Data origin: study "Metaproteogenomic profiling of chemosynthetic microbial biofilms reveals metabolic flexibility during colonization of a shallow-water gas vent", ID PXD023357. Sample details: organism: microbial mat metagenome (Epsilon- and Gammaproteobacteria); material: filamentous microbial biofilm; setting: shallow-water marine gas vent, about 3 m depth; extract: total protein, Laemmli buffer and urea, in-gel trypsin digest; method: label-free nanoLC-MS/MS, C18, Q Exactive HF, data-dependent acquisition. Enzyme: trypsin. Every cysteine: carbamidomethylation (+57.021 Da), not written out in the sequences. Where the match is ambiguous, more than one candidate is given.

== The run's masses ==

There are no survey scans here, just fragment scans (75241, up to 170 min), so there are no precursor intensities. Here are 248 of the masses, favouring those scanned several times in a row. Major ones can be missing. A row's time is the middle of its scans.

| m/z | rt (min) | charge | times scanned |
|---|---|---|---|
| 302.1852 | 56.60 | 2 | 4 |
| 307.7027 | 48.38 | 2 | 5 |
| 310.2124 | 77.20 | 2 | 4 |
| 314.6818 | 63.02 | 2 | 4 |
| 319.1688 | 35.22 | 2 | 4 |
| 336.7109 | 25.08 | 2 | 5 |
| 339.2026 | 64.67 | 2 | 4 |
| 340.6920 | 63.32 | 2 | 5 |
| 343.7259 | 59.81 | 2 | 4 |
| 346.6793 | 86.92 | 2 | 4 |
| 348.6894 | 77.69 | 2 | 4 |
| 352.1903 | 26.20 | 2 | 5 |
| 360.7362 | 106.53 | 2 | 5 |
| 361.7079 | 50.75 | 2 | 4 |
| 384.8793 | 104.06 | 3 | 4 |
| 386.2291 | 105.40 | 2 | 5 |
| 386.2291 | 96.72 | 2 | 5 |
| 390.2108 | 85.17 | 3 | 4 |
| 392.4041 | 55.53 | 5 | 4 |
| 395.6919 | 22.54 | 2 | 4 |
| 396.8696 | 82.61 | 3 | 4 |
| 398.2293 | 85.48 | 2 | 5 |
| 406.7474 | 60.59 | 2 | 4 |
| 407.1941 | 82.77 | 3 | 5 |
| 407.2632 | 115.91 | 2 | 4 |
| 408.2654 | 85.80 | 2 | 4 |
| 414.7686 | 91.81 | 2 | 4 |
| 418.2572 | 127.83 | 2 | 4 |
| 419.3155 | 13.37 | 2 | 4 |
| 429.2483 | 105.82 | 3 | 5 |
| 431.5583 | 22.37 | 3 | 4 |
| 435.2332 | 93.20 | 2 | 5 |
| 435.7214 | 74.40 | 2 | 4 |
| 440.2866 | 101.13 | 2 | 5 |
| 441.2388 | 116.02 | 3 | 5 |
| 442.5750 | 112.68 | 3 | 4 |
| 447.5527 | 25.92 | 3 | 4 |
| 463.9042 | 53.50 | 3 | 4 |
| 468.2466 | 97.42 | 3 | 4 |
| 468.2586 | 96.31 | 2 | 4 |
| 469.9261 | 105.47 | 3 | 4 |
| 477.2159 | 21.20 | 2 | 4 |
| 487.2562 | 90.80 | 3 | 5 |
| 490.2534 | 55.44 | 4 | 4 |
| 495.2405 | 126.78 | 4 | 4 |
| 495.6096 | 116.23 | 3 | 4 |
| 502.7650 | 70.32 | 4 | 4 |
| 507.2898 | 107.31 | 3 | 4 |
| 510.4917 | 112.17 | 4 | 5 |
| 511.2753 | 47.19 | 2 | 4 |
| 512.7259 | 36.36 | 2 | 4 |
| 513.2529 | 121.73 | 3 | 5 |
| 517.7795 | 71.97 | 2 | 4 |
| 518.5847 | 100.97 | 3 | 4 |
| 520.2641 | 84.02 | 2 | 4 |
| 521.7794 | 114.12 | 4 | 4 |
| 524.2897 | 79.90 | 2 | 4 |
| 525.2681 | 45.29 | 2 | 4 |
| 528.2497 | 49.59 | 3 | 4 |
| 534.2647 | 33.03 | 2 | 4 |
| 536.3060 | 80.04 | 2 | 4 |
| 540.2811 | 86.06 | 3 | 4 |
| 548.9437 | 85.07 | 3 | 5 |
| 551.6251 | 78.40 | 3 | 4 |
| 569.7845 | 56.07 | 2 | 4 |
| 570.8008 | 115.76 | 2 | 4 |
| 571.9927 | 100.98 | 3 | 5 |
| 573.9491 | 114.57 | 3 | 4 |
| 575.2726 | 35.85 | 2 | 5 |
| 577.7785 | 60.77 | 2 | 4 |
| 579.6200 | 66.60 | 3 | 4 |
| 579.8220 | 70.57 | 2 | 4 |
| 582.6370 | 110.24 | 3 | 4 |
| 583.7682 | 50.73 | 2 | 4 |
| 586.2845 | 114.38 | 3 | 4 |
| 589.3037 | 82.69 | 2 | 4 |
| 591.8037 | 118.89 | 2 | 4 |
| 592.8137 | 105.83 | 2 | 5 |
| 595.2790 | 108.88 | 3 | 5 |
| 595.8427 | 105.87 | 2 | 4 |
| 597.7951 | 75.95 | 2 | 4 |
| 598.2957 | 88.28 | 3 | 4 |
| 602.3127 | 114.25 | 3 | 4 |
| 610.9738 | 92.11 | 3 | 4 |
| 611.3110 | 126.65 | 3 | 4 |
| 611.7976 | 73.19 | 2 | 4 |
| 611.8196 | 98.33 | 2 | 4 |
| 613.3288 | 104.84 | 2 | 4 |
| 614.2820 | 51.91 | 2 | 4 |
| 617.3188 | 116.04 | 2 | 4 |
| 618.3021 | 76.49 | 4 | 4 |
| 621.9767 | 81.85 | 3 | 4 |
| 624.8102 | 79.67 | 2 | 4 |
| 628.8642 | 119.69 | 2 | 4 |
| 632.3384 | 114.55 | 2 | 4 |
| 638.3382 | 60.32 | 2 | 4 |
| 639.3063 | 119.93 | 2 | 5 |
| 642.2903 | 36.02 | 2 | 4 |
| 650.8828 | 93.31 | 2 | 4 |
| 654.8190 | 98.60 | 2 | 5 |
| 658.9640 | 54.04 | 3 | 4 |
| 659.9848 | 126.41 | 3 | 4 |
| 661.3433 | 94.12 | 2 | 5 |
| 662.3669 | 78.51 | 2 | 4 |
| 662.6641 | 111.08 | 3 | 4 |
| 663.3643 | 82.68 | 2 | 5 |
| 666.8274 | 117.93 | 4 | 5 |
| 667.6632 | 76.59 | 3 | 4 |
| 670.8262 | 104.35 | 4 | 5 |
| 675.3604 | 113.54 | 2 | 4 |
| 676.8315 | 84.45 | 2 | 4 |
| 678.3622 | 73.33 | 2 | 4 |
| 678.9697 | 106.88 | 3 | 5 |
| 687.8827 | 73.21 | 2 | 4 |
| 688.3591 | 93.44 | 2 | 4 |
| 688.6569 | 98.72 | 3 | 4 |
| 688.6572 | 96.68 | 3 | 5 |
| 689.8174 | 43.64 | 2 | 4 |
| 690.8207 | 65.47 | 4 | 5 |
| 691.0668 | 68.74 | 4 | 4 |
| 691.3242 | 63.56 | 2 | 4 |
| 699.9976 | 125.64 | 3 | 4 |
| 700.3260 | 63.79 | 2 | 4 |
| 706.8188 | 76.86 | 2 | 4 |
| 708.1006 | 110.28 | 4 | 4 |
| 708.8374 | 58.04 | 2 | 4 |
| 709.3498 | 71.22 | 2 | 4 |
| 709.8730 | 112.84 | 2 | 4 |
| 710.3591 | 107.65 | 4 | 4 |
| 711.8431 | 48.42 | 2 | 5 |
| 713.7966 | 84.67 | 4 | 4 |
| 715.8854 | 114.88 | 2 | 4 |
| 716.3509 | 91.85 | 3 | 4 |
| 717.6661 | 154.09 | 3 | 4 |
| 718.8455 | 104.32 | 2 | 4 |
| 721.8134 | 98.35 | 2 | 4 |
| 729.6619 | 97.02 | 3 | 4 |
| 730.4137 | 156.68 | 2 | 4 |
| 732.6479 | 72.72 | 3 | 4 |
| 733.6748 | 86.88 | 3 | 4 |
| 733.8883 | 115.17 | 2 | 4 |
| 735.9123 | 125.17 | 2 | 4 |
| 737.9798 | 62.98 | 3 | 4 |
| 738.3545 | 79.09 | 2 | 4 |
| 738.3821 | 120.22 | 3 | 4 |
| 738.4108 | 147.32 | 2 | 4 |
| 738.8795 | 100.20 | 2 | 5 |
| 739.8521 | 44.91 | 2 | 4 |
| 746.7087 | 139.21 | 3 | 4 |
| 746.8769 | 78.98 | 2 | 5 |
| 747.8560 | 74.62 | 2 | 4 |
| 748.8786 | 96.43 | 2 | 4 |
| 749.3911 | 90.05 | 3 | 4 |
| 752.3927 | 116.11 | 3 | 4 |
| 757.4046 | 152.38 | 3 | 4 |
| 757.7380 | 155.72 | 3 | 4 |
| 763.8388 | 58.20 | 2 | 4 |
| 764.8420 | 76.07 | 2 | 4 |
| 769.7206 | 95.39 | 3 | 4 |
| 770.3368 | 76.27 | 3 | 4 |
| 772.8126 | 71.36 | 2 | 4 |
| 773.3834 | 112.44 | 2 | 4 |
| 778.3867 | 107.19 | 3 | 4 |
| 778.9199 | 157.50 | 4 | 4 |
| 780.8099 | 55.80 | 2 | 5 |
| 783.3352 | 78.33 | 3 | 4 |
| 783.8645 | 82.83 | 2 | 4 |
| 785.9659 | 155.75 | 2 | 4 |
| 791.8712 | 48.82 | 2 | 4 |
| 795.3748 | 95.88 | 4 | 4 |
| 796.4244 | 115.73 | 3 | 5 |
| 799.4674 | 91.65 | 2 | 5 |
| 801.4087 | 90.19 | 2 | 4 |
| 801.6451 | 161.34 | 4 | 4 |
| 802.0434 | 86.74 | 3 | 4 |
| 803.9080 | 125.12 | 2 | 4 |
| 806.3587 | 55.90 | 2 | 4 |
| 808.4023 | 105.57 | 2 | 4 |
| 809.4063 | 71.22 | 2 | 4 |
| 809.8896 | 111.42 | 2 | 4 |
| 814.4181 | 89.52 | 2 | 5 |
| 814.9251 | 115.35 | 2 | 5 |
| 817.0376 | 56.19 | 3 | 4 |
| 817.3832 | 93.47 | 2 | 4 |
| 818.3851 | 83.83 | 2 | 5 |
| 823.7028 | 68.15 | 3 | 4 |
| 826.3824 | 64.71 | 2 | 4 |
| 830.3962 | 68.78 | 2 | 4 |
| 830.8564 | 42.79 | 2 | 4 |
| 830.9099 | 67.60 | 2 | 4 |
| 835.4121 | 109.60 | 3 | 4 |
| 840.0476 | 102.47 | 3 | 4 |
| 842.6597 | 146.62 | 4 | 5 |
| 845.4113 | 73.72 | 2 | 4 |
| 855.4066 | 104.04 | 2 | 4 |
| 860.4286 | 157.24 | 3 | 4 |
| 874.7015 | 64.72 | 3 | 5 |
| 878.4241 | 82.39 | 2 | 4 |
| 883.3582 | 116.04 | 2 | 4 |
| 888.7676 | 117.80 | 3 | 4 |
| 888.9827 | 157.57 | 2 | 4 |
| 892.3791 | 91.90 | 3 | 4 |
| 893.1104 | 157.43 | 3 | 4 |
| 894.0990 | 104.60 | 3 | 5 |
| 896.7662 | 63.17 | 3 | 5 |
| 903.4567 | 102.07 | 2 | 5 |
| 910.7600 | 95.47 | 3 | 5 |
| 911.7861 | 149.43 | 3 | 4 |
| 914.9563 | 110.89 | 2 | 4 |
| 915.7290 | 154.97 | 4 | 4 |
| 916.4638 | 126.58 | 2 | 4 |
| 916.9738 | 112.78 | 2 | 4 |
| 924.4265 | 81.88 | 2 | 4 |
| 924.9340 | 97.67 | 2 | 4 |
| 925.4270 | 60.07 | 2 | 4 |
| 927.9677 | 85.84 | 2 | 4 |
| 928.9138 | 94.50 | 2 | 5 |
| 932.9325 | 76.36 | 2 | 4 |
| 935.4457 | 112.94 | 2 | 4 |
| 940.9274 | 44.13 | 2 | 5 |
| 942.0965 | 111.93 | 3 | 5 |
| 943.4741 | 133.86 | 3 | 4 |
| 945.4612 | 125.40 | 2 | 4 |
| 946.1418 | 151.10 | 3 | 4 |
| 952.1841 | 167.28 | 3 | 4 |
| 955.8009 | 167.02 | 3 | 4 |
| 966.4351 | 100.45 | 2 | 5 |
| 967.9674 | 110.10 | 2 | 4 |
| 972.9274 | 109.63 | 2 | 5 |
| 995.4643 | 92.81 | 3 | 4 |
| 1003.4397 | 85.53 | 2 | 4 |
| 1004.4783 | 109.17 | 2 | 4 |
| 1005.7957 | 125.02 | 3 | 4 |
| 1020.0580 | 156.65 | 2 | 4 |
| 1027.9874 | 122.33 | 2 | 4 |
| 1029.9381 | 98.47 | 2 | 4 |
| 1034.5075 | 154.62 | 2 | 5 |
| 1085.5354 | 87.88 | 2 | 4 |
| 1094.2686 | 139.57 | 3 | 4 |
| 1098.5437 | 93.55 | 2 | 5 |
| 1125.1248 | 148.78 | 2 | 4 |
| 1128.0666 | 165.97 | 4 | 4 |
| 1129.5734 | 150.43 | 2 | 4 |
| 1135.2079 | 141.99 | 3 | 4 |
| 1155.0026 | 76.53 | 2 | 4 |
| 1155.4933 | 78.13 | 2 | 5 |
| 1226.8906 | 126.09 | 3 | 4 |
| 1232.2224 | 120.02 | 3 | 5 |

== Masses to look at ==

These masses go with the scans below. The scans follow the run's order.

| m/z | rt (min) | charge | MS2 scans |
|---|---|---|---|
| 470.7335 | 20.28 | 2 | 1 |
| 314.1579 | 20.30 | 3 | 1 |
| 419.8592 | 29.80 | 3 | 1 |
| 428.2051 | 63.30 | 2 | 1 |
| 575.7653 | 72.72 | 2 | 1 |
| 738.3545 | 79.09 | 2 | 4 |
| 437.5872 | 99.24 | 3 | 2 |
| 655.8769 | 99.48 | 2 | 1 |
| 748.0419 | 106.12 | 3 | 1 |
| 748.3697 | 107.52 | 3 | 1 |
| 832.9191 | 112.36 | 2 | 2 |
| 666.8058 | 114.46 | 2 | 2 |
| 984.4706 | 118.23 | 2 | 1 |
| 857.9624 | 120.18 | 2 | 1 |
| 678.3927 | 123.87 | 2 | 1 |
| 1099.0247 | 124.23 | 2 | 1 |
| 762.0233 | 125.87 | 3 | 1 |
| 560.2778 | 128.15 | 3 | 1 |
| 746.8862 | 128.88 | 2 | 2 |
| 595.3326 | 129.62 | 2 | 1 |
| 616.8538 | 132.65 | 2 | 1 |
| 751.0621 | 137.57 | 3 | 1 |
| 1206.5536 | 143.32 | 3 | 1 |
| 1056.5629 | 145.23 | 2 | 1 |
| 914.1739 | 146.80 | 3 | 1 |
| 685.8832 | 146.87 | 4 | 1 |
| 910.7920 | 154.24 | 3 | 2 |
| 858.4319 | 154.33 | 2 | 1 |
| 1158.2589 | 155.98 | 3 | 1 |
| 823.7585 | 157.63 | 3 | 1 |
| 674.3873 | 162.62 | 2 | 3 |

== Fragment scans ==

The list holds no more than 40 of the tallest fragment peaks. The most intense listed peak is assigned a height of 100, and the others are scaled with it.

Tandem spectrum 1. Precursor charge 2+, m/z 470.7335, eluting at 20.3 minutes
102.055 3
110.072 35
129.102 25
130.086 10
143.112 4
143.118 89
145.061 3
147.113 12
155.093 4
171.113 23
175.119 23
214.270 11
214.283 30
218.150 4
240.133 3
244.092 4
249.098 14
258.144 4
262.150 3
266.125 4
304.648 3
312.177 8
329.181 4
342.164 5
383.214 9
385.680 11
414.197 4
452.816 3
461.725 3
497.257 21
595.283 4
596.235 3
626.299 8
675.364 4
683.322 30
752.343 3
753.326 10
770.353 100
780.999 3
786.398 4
Rank 1: GLSGENAHR
Certainty: confident, 99%
Annotation: 175.119 y1 +R | 312.177 y2 +H | 383.214 y3 +A | 497.257 y4 +N | 626.299 y5 +E | 683.322 y6 +G | 342.164 y6^2+ | 770.353 y7 +S | 385.680 y7^2+ | 171.113 b2 +GL | 258.144 b3 +S | 304.648 y5-H2O^2+ | 752.343 y7-H2O | 753.326 y7-NH3 | 240.133 b3-H2O | 143.118 a2 | 461.725 precursor-H2O^2+ | 145.061 SG internal | 244.092 EN internal | 102.055 imm. E | 110.072 imm. H

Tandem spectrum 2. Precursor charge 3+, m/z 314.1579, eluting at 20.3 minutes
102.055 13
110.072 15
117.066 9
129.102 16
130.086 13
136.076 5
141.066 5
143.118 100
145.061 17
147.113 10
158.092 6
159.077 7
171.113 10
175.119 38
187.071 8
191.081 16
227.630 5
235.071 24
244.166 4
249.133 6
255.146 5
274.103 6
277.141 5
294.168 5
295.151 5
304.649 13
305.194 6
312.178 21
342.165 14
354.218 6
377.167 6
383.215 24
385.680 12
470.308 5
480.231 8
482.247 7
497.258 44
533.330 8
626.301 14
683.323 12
The same neutral mass as scan 1, at another charge and at about the same time. Shared peaks include that scan's y1, y2, y3, y4, y5, y6, y6^2+ and y7^2+.
Rank 1: GLSGENAHR
Certainty: confident, 99%
Annotation: 175.119 y1 +R | 312.178 y2 +H | 383.215 y3 +A | 497.258 y4 +N | 249.133 y4^2+ | 626.301 y5 +E | 683.323 y6 +G | 342.165 y6^2+ | 385.680 y7^2+ +S | 171.113 b2 +GL | 158.092 y1-NH3 | 294.168 y2-H2O | 295.151 y2-NH3 | 480.231 y4-NH3 | 304.649 y5-H2O^2+ | 377.167 y7-NH3^2+ | 143.118 a2 | 117.066 SG-CO internal | 145.061 SG internal | 159.077 GE-CO internal | 187.071 GE internal | 274.103 SGE internal | 102.055 imm. E | 110.072 imm. H

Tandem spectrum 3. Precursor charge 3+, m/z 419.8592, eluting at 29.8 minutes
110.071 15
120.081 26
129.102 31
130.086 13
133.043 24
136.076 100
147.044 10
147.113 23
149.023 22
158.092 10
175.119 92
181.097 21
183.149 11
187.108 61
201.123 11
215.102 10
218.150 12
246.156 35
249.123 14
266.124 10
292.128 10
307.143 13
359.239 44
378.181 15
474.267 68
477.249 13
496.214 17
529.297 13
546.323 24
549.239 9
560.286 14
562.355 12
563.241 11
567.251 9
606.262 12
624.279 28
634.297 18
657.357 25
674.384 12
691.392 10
Rank 1: AGHTEAGCDLAR
Certainty: confident, 99%
Annotation: 175.119 y1 +R | 246.156 y2 +A | 359.239 y3 +L | 474.267 y4 +D | 634.297 y5 +C | 266.124 b3 +AGH | 496.214 b5 +TE | 567.251 b6 +A | 158.092 y1-NH3 | 549.239 b6-H2O | 606.262 b7-H2O | 110.071 imm. H | 133.043 imm. C(cam)

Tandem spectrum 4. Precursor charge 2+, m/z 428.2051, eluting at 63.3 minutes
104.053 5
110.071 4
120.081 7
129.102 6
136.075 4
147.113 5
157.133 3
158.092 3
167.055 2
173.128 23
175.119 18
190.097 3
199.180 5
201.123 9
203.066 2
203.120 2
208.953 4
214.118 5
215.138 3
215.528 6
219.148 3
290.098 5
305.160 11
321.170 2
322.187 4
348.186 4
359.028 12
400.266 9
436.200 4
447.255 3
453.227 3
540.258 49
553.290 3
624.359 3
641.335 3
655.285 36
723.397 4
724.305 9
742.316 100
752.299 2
Rank 1: ISDSMFR
Certainty: probable, 95%
Annotation: 175.119 y1 +R | 322.187 y2 +F | 453.227 y3 +M | 540.258 y4 +S | 655.285 y5 +D | 742.316 y6 +S | 201.123 b2 +IS | 158.092 y1-NH3 | 305.160 y2-NH3 | 436.200 y3-NH3 | 724.305 y6-H2O | 173.128 a2 | 203.066 SD internal | 290.098 SDS internal | 104.053 imm. M | 120.081 imm. F

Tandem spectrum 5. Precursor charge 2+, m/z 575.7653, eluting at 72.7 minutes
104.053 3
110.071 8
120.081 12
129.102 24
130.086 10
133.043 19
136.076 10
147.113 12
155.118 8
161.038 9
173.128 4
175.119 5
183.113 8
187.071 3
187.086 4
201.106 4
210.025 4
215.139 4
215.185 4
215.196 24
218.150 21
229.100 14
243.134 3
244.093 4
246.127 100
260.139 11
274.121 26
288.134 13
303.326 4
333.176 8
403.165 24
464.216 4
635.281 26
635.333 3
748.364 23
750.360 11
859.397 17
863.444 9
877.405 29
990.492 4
Rank 1: CLELGNMDAK
Certainty: confident, 99%
Annotation: 147.113 y1 +K | 218.150 y2 +A | 333.176 y3 +D | 464.216 y4 +M | 635.281 y6 +GN | 748.364 y7 +L | 877.405 y8 +E | 990.492 y9 +L | 274.121 b2 +CL | 403.165 b3 +E | 129.102 y1-H2O | 130.086 y1-NH3 | 859.397 y8-H2O | 133.043 a1 | 246.127 a2 | 187.071 DA internal | 215.139 LE-CO internal | 243.134 LE internal | 104.053 imm. M

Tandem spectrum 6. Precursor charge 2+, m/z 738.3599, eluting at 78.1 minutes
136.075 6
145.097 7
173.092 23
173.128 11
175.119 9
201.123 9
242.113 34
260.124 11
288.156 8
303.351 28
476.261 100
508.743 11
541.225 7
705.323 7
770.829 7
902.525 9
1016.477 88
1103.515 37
Rank 1: TASISPDVNDPGFR
Certainty: confident, 99%
Annotation: 175.119 y1 +R | 476.261 y4 +PGF | 1016.477 y9 | 508.743 y9^2+ | 1103.515 y10 +S | 173.092 b2 +TA | 260.124 b3 +S | 242.113 b3-H2O | 145.097 a2 | 173.128 SI-CO internal | 201.123 SI internal | 288.156 SIS internal | 541.225 PDVND internal

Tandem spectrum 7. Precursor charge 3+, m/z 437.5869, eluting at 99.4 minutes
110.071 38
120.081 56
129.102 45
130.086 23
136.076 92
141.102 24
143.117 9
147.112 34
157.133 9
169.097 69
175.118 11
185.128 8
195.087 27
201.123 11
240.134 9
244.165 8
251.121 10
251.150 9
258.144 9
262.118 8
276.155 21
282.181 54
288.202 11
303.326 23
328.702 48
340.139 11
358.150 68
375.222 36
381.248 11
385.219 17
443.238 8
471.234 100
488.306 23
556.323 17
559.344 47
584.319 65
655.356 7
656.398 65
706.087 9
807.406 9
Rank 1: HGYLLAPAIVEK
Certainty: confident, 99%
Annotation: 147.112 y1 +K | 276.155 y2 +E | 375.222 y3 +V | 488.306 y4 +I | 559.344 y5 +A | 656.398 y6 +P | 328.702 y6^2+ | 195.087 b2 +HG | 358.150 b3 +Y | 471.234 b4 +L | 584.319 b5 +L | 655.356 b6 +A | 129.102 y1-H2O | 130.086 y1-NH3 | 258.144 y2-H2O | 340.139 b3-H2O | 443.238 a4 | 556.323 a5 | 141.102 AP-CO internal | 157.133 LA-CO internal | 169.097 AP internal | 185.128 LA internal | 240.134 APA internal | 282.181 LAP internal | 381.248 PAIV internal | 110.071 imm. H | 136.076 imm. Y

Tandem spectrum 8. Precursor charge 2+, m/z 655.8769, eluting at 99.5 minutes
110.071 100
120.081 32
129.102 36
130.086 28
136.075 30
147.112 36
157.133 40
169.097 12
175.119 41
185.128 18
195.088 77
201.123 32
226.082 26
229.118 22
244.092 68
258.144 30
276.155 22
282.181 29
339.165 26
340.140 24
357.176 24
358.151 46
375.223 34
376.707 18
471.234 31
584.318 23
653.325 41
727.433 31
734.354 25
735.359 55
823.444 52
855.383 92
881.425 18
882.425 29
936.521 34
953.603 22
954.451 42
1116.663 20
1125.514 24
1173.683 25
The same neutral mass as scan 7, in a different charge state and at about the same time. Recurring here: that scan's b2, b3, b4, b5, y1, y2 and y3.
Rank 1: HGYLLAPAIVEK
Certainty: confident, 99%
Annotation: 147.112 y1 +K | 276.155 y2 +E | 375.223 y3 +V | 727.433 y7 | 953.603 y9 +LL | 1116.663 y10 +Y | 1173.683 y11 +G | 195.088 b2 +HG | 358.151 b3 +Y | 471.234 b4 +L | 584.318 b5 +L | 376.707 b7^2+ +AP | 823.444 b8 +A | 936.521 b9 +I | 129.102 y1-H2O | 130.086 y1-NH3 | 258.144 y2-H2O | 340.140 b3-H2O | 157.133 LA-CO internal | 169.097 AP internal | 185.128 LA internal | 201.123 VE-CO internal | 229.118 VE internal | 282.181 LAP internal | 110.071 imm. H | 136.075 imm. Y

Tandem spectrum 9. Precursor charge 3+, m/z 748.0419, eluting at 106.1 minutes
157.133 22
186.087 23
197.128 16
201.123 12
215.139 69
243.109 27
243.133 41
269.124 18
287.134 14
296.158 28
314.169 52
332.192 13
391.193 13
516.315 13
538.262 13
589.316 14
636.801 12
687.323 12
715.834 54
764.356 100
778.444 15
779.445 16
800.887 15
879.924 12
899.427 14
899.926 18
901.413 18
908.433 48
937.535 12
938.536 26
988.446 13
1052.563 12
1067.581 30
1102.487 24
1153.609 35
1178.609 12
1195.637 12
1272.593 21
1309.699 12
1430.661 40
Rank 1: EIAIGGTAVGTGLNSHPEFSER
Certainty: possible, 50%
Not ruled out: EIAIGGTAVGTGINSHPEFSER - possible, 50%
Annotation (best match): 391.193 y3 +SER | 538.262 y4 +F | 764.356 y6 +PE | 901.413 y7 +H | 988.446 y8 +S | 1102.487 y9 +N | 1272.593 y11 +GL | 636.801 y11^2+ | 687.323 y12^2+ +T | 1430.661 y13 +G | 715.834 y13^2+ | 800.887 y15^2+ +AV | 879.924 y17^2+ +GT | 908.433 y18^2+ +G | 243.133 b2 +EI | 314.169 b3 +A | 287.134 y2-NH3 | 899.427 y18-H2O^2+ | 899.926 y18-NH3^2+ | 296.158 b3-H2O | 215.139 a2
Further peaks fit a co-eluting peptide: GQGVTCIYVAIGQK, charge 2, m/z 747.39; its peaks: 186.087 b2 | 243.109 b3 | 332.192 y3 | 516.315 y5 | 778.444 y7

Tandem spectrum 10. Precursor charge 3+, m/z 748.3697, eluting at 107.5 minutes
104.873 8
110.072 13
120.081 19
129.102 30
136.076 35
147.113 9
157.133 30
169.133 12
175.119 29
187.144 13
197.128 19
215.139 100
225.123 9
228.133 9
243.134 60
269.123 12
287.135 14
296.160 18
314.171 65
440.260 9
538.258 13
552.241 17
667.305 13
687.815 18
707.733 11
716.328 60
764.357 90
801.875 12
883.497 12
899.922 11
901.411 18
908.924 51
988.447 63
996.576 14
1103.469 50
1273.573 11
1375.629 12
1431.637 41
Rank 1: EIAIGGTAVGTGLN[Deamidated]SHPEFSER
Certainty: likely, 70%
Not ruled out: EIAIGGTAVGTGIN[Deamidated]SHPEFSER - unlikely, 25%
Annotation (best match): 175.119 y1 +R | 538.258 y4 +FSE | 667.305 y5 +E | 764.357 y6 +P | 901.411 y7 +H | 988.447 y8 +S | 1103.469 y9 +N[Deamidated] | 552.241 y9^2+ | 1273.573 y11 +GL | 687.815 y12^2+ +T | 1431.637 y13 +G | 716.328 y13^2+ | 908.924 y18^2+ | 243.134 b2 +EI | 314.171 b3 +A | 287.135 y2-NH3 | 899.922 y18-H2O^2+ | 225.123 b2-H2O | 296.160 b3-H2O | 215.139 a2 | 228.133 IGG internal | 110.072 imm. H | 120.081 imm. F

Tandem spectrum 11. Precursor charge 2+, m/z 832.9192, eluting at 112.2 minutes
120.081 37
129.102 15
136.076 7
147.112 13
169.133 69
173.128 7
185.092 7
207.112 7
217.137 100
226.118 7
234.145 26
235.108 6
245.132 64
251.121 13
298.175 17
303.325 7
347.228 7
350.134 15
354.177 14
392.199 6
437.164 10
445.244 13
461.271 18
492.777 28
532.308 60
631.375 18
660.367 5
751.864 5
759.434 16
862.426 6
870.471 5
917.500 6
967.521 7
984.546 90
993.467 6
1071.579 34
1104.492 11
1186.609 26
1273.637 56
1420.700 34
Rank 1: LMFSDSPQQVANLSK
Certainty: confident, 99%
Annotation: 147.112 y1 +K | 234.145 y2 +S | 347.228 y3 +L | 461.271 y4 +N | 532.308 y5 +A | 631.375 y6 +V | 759.434 y7 +Q | 984.546 y9 +PQ | 492.777 y9^2+ | 1071.579 y10 +S | 1186.609 y11 +D | 1273.637 y12 +S | 1420.700 y13 +F | 245.132 b2 +LM | 392.199 b3 +F | 129.102 y1-H2O | 870.471 y8-NH3 | 967.521 y9-NH3 | 217.137 a2 | 185.092 SP internal | 207.112 FS-CO internal | 226.118 PQ internal | 235.108 FS internal | 350.134 FSD internal | 354.177 PQQ internal | 437.164 FSDS internal | 120.081 imm. F

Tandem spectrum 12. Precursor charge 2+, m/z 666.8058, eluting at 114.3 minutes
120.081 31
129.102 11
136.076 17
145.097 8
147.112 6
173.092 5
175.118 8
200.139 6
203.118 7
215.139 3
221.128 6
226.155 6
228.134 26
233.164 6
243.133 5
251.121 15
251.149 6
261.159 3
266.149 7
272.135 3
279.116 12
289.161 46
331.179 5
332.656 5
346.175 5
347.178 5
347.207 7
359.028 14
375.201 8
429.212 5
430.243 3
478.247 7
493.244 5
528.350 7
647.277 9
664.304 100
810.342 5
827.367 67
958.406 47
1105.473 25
Rank 1: GGIFMYPYDNR
Certainty: confident, 99%
Annotation: 175.118 y1 +R | 289.161 y2 +N | 664.304 y5 +PYD | 332.656 y5^2+ | 827.367 y6 +Y | 958.406 y7 +M | 1105.473 y8 +F | 228.134 b3 +GGI | 375.201 b4 +F | 272.135 y2-NH3 | 647.277 y5-NH3 | 810.342 y6-NH3 | 200.139 a3 | 347.207 a4 | 233.164 IF-CO internal | 251.121 FM-CO internal | 261.159 IF internal | 279.116 FM internal | 120.081 imm. F | 136.076 imm. Y

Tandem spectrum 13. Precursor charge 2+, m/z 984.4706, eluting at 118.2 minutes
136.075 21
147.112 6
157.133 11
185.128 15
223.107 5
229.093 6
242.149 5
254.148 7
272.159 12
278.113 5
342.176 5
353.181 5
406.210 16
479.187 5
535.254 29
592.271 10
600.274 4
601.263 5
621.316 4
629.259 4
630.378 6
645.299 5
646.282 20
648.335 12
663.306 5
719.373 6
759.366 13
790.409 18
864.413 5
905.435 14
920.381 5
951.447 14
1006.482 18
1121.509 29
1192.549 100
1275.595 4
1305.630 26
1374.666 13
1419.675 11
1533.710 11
Rank 1: ALSYNNIADTDAALECVK
Certainty: confident, 99%
Annotation: 147.112 y1 +K | 406.210 y3 +CV | 535.254 y4 +E | 648.335 y5 +L | 719.373 y6 +A | 790.409 y7 +A | 905.435 y8 +D | 1006.482 y9 +T | 1121.509 y10 +D | 1192.549 y11 +A | 1305.630 y12 +I | 1419.675 y13 +N | 1533.710 y14 +N | 185.128 b2 +AL | 272.159 b3 +S | 663.306 b6 +YNN | 254.148 b3-H2O | 645.299 b6-H2O | 646.282 b6-NH3 | 759.366 b7-NH3 | 157.133 a2 | 229.093 NN internal | 278.113 YN internal | 342.176 NNI internal | 479.187 SYNN internal | 136.075 imm. Y

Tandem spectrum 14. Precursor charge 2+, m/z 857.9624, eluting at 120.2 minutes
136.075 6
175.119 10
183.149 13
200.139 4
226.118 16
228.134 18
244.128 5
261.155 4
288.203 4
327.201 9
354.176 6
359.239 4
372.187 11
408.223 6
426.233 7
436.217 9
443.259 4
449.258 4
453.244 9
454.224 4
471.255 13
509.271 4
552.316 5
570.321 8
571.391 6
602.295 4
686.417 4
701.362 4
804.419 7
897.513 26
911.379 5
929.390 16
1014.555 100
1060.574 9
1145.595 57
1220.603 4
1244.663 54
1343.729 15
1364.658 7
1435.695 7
Rank 1: GSVQVVMPISQTEALR
Certainty: confident, 99%
Annotation: 175.119 y1 +R | 288.203 y2 +L | 359.239 y3 +A | 804.419 y7 | 1014.555 y9 +PI | 1145.595 y10 +M | 1244.663 y11 +V | 1343.729 y12 +V | 244.128 b3 +GSV | 372.187 b4 +Q | 471.255 b5 +V | 570.321 b6 +V | 701.362 b7 +M | 226.118 b3-H2O | 354.176 b4-H2O | 453.244 b5-H2O | 454.224 b5-NH3 | 552.316 b6-H2O | 443.259 a5 | 200.139 VQ-CO internal | 228.134 VQ internal | 327.201 VQV internal | 426.233 PISQ internal

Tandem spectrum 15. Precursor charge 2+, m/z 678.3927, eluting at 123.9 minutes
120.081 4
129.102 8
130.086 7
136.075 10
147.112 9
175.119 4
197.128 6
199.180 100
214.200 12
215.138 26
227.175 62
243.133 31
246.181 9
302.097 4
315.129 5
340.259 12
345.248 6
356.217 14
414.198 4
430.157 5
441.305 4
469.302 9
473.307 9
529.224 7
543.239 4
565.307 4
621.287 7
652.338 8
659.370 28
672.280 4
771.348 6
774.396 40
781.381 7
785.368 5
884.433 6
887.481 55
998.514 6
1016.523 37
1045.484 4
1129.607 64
Rank 1: LILELDGEQVVK
Certainty: confident, 99%
Annotation: 147.112 y1 +K | 246.181 y2 +V | 345.248 y3 +V | 473.307 y4 +Q | 659.370 y6 +GE | 774.396 y7 +D | 887.481 y8 +L | 1016.523 y9 +E | 1129.607 y10 +L | 565.307 y10^2+ | 227.175 b2 +LI | 340.259 b3 +L | 469.302 b4 +E | 129.102 y1-H2O | 130.086 y1-NH3 | 998.514 y9-H2O | 199.180 a2 | 441.305 a4 | 215.138 LE-CO internal | 243.133 LE internal | 302.097 DGE internal | 315.129 GEQ internal | 356.217 ILE internal | 414.198 GEQV internal | 430.157 DGEQ internal

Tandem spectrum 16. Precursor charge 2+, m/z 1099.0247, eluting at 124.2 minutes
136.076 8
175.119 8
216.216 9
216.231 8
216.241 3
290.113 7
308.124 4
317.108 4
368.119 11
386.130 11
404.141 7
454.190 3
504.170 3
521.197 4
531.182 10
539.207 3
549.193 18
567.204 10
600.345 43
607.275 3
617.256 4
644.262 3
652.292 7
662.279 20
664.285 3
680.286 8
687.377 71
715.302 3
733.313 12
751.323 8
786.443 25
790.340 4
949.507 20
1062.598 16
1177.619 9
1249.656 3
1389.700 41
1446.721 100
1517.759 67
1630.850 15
Rank 1: SGDGSYLAGPDDLYVSPSQIR
Certainty: confident, 99%
Annotation: 175.119 y1 +R | 600.345 y5 | 687.377 y6 +S | 786.443 y7 +V | 949.507 y8 +Y | 1062.598 y9 +L | 1177.619 y10 +D | 1389.700 y12 +PD | 1446.721 y13 +G | 1517.759 y14 +A | 1630.850 y15 +L | 317.108 b4 | 404.141 b5 +S | 567.204 b6 +Y | 680.286 b7 +L | 751.323 b8 +A | 386.130 b5-H2O | 549.193 b6-H2O | 662.279 b7-H2O | 733.313 b8-H2O | 790.340 b9-H2O | 539.207 a6 | 652.292 a7 | 290.113 GSY-H2O internal | 308.124 GSY internal | 136.076 imm. Y

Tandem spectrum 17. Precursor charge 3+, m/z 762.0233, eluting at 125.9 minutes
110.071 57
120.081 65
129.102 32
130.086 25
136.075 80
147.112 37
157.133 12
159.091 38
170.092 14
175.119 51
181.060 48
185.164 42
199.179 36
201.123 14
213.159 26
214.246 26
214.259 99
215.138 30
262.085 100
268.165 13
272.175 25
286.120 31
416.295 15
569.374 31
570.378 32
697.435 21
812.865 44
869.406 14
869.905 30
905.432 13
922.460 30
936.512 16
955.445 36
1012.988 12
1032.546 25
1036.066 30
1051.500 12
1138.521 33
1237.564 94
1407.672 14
Rank 1: NM[Oxidation]ITALGCGIGEEFDEDKLR
Certainty: confident, 99%
Annotation: 175.119 y1 +R | 416.295 y3 +KL | 922.460 y7 | 1051.500 y8 +E | 1237.564 y10 +GE | 1407.672 y12 +GI | 812.865 y14^2+ +GC | 869.406 y15^2+ +L | 955.445 y17^2+ +TA | 262.085 b2 +NM[Oxidation] | 905.432 y7-NH3 | 120.081 imm. F | 869.905 y15^2+ M+1

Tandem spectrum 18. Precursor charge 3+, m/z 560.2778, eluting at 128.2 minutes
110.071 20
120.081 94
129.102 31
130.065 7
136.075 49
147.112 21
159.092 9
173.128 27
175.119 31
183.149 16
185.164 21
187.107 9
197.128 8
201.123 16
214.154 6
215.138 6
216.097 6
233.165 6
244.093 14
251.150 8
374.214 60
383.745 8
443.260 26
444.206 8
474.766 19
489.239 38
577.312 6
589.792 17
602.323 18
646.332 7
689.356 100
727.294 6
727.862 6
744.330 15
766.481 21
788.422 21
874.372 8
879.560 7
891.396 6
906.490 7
Rank 1: VTNEWNFVSLDGAAR
Certainty: confident, 99%
Annotation: 175.119 y1 +R | 374.214 y4 +GAA | 489.239 y5 +D | 602.323 y6 +L | 689.356 y7 +S | 788.422 y8 +V | 201.123 b2 +VT | 444.206 b4 +NE | 744.330 b6 +WN | 891.396 b7 +F | 874.372 b7-NH3 | 173.128 a2 | 187.107 VS internal | 216.097 TN internal | 244.093 NE internal | 120.081 imm. F | 159.092 imm. W

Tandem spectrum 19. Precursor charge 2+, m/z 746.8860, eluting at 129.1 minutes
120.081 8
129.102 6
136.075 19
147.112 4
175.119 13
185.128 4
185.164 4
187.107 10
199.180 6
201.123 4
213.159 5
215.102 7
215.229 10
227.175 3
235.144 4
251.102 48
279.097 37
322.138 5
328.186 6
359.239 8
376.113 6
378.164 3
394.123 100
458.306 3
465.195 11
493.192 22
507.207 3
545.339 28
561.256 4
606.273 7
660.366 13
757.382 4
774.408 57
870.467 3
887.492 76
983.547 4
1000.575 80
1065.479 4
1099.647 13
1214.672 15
Rank 1: DYDVLLDEAVALR as its M+1 isotope
Certainty: probable, 90%
Annotation: 175.119 y1 +R | 359.239 y3 +AL | 458.306 y4 +V | 279.097 b2 +DY | 394.123 b3 +D | 493.192 b4 +V | 606.273 b5 +L | 376.113 b3-H2O | 251.102 a2 | 465.195 a4 | 328.186 DVL internal | 378.164 YDV internal | 136.075 imm. Y

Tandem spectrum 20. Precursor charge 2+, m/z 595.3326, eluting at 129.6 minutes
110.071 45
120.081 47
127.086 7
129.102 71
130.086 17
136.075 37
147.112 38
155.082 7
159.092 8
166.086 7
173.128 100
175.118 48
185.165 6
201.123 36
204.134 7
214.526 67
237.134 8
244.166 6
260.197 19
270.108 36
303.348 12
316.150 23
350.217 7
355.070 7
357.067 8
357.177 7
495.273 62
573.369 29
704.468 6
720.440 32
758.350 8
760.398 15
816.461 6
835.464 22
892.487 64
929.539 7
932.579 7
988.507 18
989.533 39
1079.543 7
Rank 1: LSPGDFATIIR
Certainty: confident, 99%
Annotation: 175.118 y1 +R | 573.369 y5 | 720.440 y6 +F | 835.464 y7 +D | 892.487 y8 +G | 989.533 y9 +P | 495.273 y9^2+ | 201.123 b2 +LS | 173.128 a2 | 127.086 PG-CO internal | 155.082 PG internal | 270.108 PGD internal | 120.081 imm. F
Further peaks fit a co-eluting peptide: KQDIIFAILK, charge 2, m/z 594.87; its peaks: 147.112 y1 | 260.197 y2 | 704.468 y6 | 816.461 b7 | 929.539 b8 | 932.579 y8

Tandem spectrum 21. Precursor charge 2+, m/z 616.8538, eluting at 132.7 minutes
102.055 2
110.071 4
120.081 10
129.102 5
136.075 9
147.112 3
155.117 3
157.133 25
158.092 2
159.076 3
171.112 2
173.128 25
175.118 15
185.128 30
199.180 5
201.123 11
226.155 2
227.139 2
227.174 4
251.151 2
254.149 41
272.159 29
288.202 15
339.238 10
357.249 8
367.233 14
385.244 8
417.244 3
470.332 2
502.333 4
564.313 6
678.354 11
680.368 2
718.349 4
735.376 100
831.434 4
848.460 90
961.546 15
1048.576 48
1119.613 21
Rank 1: IASIIGNFELR
Certainty: confident, 99%
Annotation: 175.118 y1 +R | 288.202 y2 +L | 417.244 y3 +E | 564.313 y4 +F | 678.354 y5 +N | 735.376 y6 +G | 848.460 y7 +I | 961.546 y8 +I | 1048.576 y9 +S | 1119.613 y10 +A | 185.128 b2 +IA | 272.159 b3 +S | 385.244 b4 +I | 158.092 y1-NH3 | 718.349 y6-NH3 | 831.434 y7-NH3 | 254.149 b3-H2O | 367.233 b4-H2O | 157.133 a2 | 357.249 a4 | 159.076 AS internal | 171.112 IG internal | 173.128 SI-CO internal | 199.180 II-CO internal | 201.123 SI internal | 227.174 II internal | 102.055 imm. E | 120.081 imm. F

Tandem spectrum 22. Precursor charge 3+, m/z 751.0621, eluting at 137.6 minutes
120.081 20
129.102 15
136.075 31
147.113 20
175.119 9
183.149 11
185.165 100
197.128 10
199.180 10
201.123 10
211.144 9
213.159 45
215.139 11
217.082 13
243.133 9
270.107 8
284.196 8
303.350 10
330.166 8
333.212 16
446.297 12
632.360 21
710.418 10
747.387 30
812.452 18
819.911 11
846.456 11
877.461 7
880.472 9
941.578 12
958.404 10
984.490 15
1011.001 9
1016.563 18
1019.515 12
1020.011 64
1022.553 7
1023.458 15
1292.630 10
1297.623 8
Rank 1: VIASELLEVGSNGLVNGEISVK with an aluminium ion in place of three protons (+23.958 Da); the site is not settled
Certainty: possible, 40%
Not ruled out: something else - possible, 60%
Annotation: 147.113 y1 +K | 333.212 y3 +SV | 446.297 y4 +I | 1297.623 y13 | 819.911 y16^2+ +LEV | 984.490 y19^2+ +SEL | 1020.011 y20^2+ +A | 213.159 b2 +VI | 284.196 b3 +A | 129.102 y1-H2O | 215.139 y4-NH3^2+ | 1011.001 y20-H2O^2+ | 185.165 a2 | 201.123 IS internal | 217.082 SE internal | 243.133 EL internal | 330.166 SEL internal

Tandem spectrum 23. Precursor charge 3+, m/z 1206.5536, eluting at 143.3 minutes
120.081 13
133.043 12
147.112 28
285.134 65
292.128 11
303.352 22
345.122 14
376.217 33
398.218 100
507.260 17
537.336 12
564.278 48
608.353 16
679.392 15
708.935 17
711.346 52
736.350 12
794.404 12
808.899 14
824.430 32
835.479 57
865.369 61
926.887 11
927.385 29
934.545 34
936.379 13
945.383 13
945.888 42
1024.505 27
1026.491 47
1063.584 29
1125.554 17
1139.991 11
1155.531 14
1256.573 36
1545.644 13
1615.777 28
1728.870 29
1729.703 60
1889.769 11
Rank 1: not identified

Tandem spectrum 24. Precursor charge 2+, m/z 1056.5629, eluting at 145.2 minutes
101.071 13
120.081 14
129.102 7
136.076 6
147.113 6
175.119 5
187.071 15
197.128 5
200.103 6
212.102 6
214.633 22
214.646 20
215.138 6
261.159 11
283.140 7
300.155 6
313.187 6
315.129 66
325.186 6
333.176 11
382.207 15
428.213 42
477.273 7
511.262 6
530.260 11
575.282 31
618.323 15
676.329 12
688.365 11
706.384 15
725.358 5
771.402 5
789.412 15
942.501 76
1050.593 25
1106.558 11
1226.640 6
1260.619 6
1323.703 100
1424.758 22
Rank 1: DAQIFLTPGGAVPNIWVDAK
Certainty: confident, 99%
Annotation: 147.113 y1 +K | 333.176 y3 +DA | 618.323 y5 +WV | 942.501 y8 +PNI | 1226.640 y12 | 1323.703 y13 +P | 1424.758 y14 +T | 187.071 b2 +DA | 315.129 b3 +Q | 428.213 b4 +I | 575.282 b5 +F | 688.365 b6 +L | 789.412 b7 +T | 129.102 y1-H2O | 771.402 b7-H2O | 197.128 VP internal | 200.103 AQ internal | 212.102 PN internal | 215.138 LT internal | 261.159 IF internal | 283.140 PGGA internal | 313.187 AQI internal | 325.186 PNI internal | 382.207 AVPN internal | 511.262 PNIW internal | 725.358 PNIWVD internal | 101.071 imm. Q | 120.081 imm. F

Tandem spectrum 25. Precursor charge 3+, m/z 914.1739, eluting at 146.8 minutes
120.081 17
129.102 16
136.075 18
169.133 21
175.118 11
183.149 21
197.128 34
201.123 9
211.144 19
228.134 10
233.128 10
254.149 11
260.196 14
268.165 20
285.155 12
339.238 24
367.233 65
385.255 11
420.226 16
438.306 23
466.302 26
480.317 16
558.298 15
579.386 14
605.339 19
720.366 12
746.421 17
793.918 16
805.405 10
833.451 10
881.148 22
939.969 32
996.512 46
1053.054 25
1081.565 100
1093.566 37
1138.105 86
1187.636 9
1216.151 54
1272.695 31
Rank 1: VPLGVIGIIYESRPNVTADAAALCLK
Certainty: probable, 90%
Annotation: 260.196 y2 +LK | 420.226 y3 +C | 746.421 y7 | 793.918 y15^2+ | 939.969 y17^2+ +YE | 996.512 y18^2+ +I | 1053.054 y19^2+ +I | 1081.565 y20^2+ +G | 1138.105 y21^2+ +I | 1187.636 y22^2+ +V | 1216.151 y23^2+ +G | 1272.695 y24^2+ +L | 881.148 y25^3+ +P | 197.128 b2 +VP | 367.233 b4 +LG | 466.302 b5 +V | 579.386 b6 +I | 129.102 y1-H2O | 169.133 a2 | 339.238 a4 | 438.306 a5 | 183.149 PL-CO internal | 201.123 VT internal | 211.144 PL internal | 268.165 PLG internal | 480.317 PLGVI internal | 136.075 imm. Y

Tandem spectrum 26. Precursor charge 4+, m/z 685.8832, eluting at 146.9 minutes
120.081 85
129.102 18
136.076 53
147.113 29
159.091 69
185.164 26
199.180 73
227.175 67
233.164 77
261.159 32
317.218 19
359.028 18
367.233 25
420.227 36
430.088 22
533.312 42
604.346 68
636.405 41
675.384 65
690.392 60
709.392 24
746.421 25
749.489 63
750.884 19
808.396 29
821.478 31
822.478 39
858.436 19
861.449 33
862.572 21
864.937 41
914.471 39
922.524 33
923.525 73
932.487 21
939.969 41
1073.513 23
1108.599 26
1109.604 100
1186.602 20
The same neutral mass as scan 25, in a different charge state and at about the same time. The peaks in common include scan 25's b4, y3, y7 and y17^2+.
Rank 1: VPLGVIGIIYESRPNVTADAAALCLK
Certainty: confident, 99%
Annotation: 147.113 y1 +K | 420.227 y3 +CL | 533.312 y4 +L | 604.346 y5 +A | 675.384 y6 +A | 746.421 y7 +A | 861.449 y8 +D | 932.487 y9 +A | 858.436 y16^2+ | 939.969 y17^2+ +Y | 367.233 b4 | 636.405 b7 +VIG | 749.489 b8 +I | 862.572 b9 +I | 129.102 y1-H2O | 914.471 y9-H2O | 136.076 imm. Y

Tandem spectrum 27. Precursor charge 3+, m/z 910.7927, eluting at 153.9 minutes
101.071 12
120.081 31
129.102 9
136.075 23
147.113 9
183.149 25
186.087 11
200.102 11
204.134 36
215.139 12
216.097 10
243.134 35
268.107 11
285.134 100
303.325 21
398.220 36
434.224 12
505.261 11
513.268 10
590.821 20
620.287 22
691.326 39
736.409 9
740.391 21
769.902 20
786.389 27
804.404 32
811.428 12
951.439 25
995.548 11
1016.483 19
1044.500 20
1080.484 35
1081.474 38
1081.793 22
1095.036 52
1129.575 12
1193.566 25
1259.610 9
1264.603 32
Rank 1: ELVDYMITDIAN[Deamidated]TGGRFLKQEEGK as its M+2 isotope
Certainty: unlikely, 25%
Not ruled out: ELVDYMITDIANTGGRFLKQ[Deamidated]EEGK as its M+2 isotope - unlikely, 20%; ELVDYMITDIANTGGRFLKQEEGK as its M+3 isotope - unlikely, 15%; something else - possible, 40%
Annotation (best match): 147.113 y1 +K | 204.134 y2 +G | 243.134 b2 +EL | 620.287 b5 +VDY | 1080.484 b9 | 1193.566 b10 +I | 1264.603 b11 +A | 129.102 y1-H2O | 215.139 a2 | 216.097 TGG internal | 101.071 imm. Q | 120.081 imm. F | 136.075 imm. Y

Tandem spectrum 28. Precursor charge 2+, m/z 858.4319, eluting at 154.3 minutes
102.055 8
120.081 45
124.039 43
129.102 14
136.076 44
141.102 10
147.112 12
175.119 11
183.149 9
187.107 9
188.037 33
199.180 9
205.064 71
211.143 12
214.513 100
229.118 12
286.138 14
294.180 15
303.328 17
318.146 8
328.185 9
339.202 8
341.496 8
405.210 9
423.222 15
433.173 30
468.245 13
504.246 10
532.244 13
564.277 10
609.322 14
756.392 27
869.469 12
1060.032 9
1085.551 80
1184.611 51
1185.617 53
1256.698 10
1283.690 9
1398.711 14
Rank 1: GM[Oxidation]LDVVSELFSVEFK
Certainty: confident, 99%
Annotation: 147.112 y1 +K | 294.180 y2 +F | 423.222 y3 +E | 609.322 y5 +SV | 756.392 y6 +F | 869.469 y7 +L | 1085.551 y9 +SE | 1184.611 y10 +V | 1283.690 y11 +V | 1398.711 y12 +D | 205.064 b2 +GM[Oxidation] | 318.146 b3 +L | 433.173 b4 +D | 532.244 b5 +V | 129.102 y1-H2O | 405.210 y3-H2O | 468.245 b5-CH4SO | 504.246 a5 | 187.107 VS internal | 229.118 LD internal | 328.185 LDV internal | 102.055 imm. E | 120.081 imm. F | 1185.617 y10 M+1

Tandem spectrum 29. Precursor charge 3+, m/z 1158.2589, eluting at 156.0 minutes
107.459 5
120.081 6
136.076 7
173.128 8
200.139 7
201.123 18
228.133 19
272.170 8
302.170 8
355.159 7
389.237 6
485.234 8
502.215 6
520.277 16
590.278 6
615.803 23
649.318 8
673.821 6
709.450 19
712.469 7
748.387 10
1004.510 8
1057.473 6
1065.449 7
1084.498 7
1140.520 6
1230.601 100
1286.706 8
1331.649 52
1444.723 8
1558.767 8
Rank 1: SITSNSGSADLLEALNINLNLTPEQQVEMLEK as its M+1 isotope
Certainty: probable, 90%
Annotation: 389.237 y3 +LEK | 520.277 y4 +M | 649.318 y5 +E | 748.387 y6 +V | 1004.510 y8 +QQ | 1230.601 y10 +PE | 615.803 y10^2+ | 1331.649 y11 +T | 1444.723 y12 +L | 1558.767 y13 +N | 201.123 b2 +SI | 302.170 b3 +T | 590.278 b6 +SNS | 485.234 b5-H2O | 173.128 a2 | 200.139 LN-CO internal | 228.133 LN internal | 355.159 PEQ internal

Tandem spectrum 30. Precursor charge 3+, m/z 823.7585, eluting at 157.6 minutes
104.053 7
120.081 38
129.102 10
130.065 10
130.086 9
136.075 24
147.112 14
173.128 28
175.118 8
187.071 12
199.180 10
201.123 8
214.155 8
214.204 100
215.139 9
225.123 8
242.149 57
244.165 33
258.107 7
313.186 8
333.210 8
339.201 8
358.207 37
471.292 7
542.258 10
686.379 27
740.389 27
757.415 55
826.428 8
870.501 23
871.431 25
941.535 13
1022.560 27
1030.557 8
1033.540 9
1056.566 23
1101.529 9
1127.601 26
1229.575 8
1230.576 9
Rank 1: LQIQEQMTEQIADAIANTINPK
Certainty: confident, 99%
Annotation: 147.112 y1 +K | 244.165 y2 +P | 358.207 y3 +N | 471.292 y4 +I | 686.379 y6 +NT | 757.415 y7 +A | 870.501 y8 +I | 941.535 y9 +A | 1056.566 y10 +D | 1127.601 y11 +A | 242.149 b2 +LQ | 740.389 b6 | 871.431 b7 +M | 1101.529 b9 +TE | 1229.575 b10 +Q | 129.102 y1-H2O | 130.086 y1-NH3 | 225.123 b2-NH3 | 214.155 a2 | 187.071 AD internal | 215.139 TI internal | 258.107 QE internal | 313.186 QIA internal | 104.053 imm. M | 1230.576 b10 M+1

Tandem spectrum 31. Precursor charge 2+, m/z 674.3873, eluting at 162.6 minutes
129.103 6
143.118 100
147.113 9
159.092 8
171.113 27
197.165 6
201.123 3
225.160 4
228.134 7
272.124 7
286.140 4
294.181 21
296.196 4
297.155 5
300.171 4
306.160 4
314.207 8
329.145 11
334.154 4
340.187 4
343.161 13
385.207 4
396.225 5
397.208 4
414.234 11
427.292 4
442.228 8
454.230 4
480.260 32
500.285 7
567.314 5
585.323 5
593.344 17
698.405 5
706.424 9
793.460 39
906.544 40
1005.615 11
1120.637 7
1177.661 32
Rank 1: not identified

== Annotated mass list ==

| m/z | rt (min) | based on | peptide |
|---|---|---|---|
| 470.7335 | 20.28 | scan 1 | GLSGENAHR |
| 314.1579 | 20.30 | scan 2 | GLSGENAHR |
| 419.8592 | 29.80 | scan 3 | AGHTEAGCDLAR |
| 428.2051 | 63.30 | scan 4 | ISDSMFR |
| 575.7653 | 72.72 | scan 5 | CLELGNMDAK |
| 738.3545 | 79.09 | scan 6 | TASISPDVNDPGFR |
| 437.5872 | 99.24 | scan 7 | HGYLLAPAIVEK |
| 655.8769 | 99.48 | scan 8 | HGYLLAPAIVEK |
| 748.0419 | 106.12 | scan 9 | EIAIGGTAVGTGLNSHPEFSER (I or L uncertain) |
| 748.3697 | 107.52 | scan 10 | EIAIGGTAVGTGLN[Deamidated]SHPEFSER (I or L uncertain) |
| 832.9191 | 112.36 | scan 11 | LMFSDSPQQVANLSK |
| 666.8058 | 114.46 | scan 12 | GGIFMYPYDNR |
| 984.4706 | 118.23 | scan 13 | ALSYNNIADTDAALECVK |
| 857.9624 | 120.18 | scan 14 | GSVQVVMPISQTEALR |
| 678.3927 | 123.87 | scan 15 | LILELDGEQVVK |
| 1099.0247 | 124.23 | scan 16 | SGDGSYLAGPDDLYVSPSQIR |
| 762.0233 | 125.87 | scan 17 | NM[Oxidation]ITALGCGIGEEFDEDKLR |
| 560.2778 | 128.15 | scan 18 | VTNEWNFVSLDGAAR |
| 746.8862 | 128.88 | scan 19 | DYDVLLDEAVALR as its M+1 isotope |
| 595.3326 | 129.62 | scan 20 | LSPGDFATIIR |
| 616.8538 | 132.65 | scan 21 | IASIIGNFELR |
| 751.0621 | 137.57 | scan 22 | VIASELLEVGSNGLVNGEISVK with an aluminium ion in place of three protons (+23.958 Da); the site is not settled (only a guess) |
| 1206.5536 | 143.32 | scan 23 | unlabelled |
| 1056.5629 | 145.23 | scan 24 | DAQIFLTPGGAVPNIWVDAK |
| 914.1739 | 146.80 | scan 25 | VPLGVIGIIYESRPNVTADAAALCLK |
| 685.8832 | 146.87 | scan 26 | VPLGVIGIIYESRPNVTADAAALCLK |
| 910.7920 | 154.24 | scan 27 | ELVDYMITDIAN[Deamidated]TGGRFLKQEEGK as its M+2 isotope (only a guess) |
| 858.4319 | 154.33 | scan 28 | GM[Oxidation]LDVVSELFSVEFK |
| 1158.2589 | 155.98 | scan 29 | SITSNSGSADLLEALNINLNLTPEQQVEMLEK as its M+1 isotope |
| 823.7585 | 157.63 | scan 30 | LQIQEQMTEQIADAIANTINPK |
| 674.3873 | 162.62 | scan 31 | unlabelled |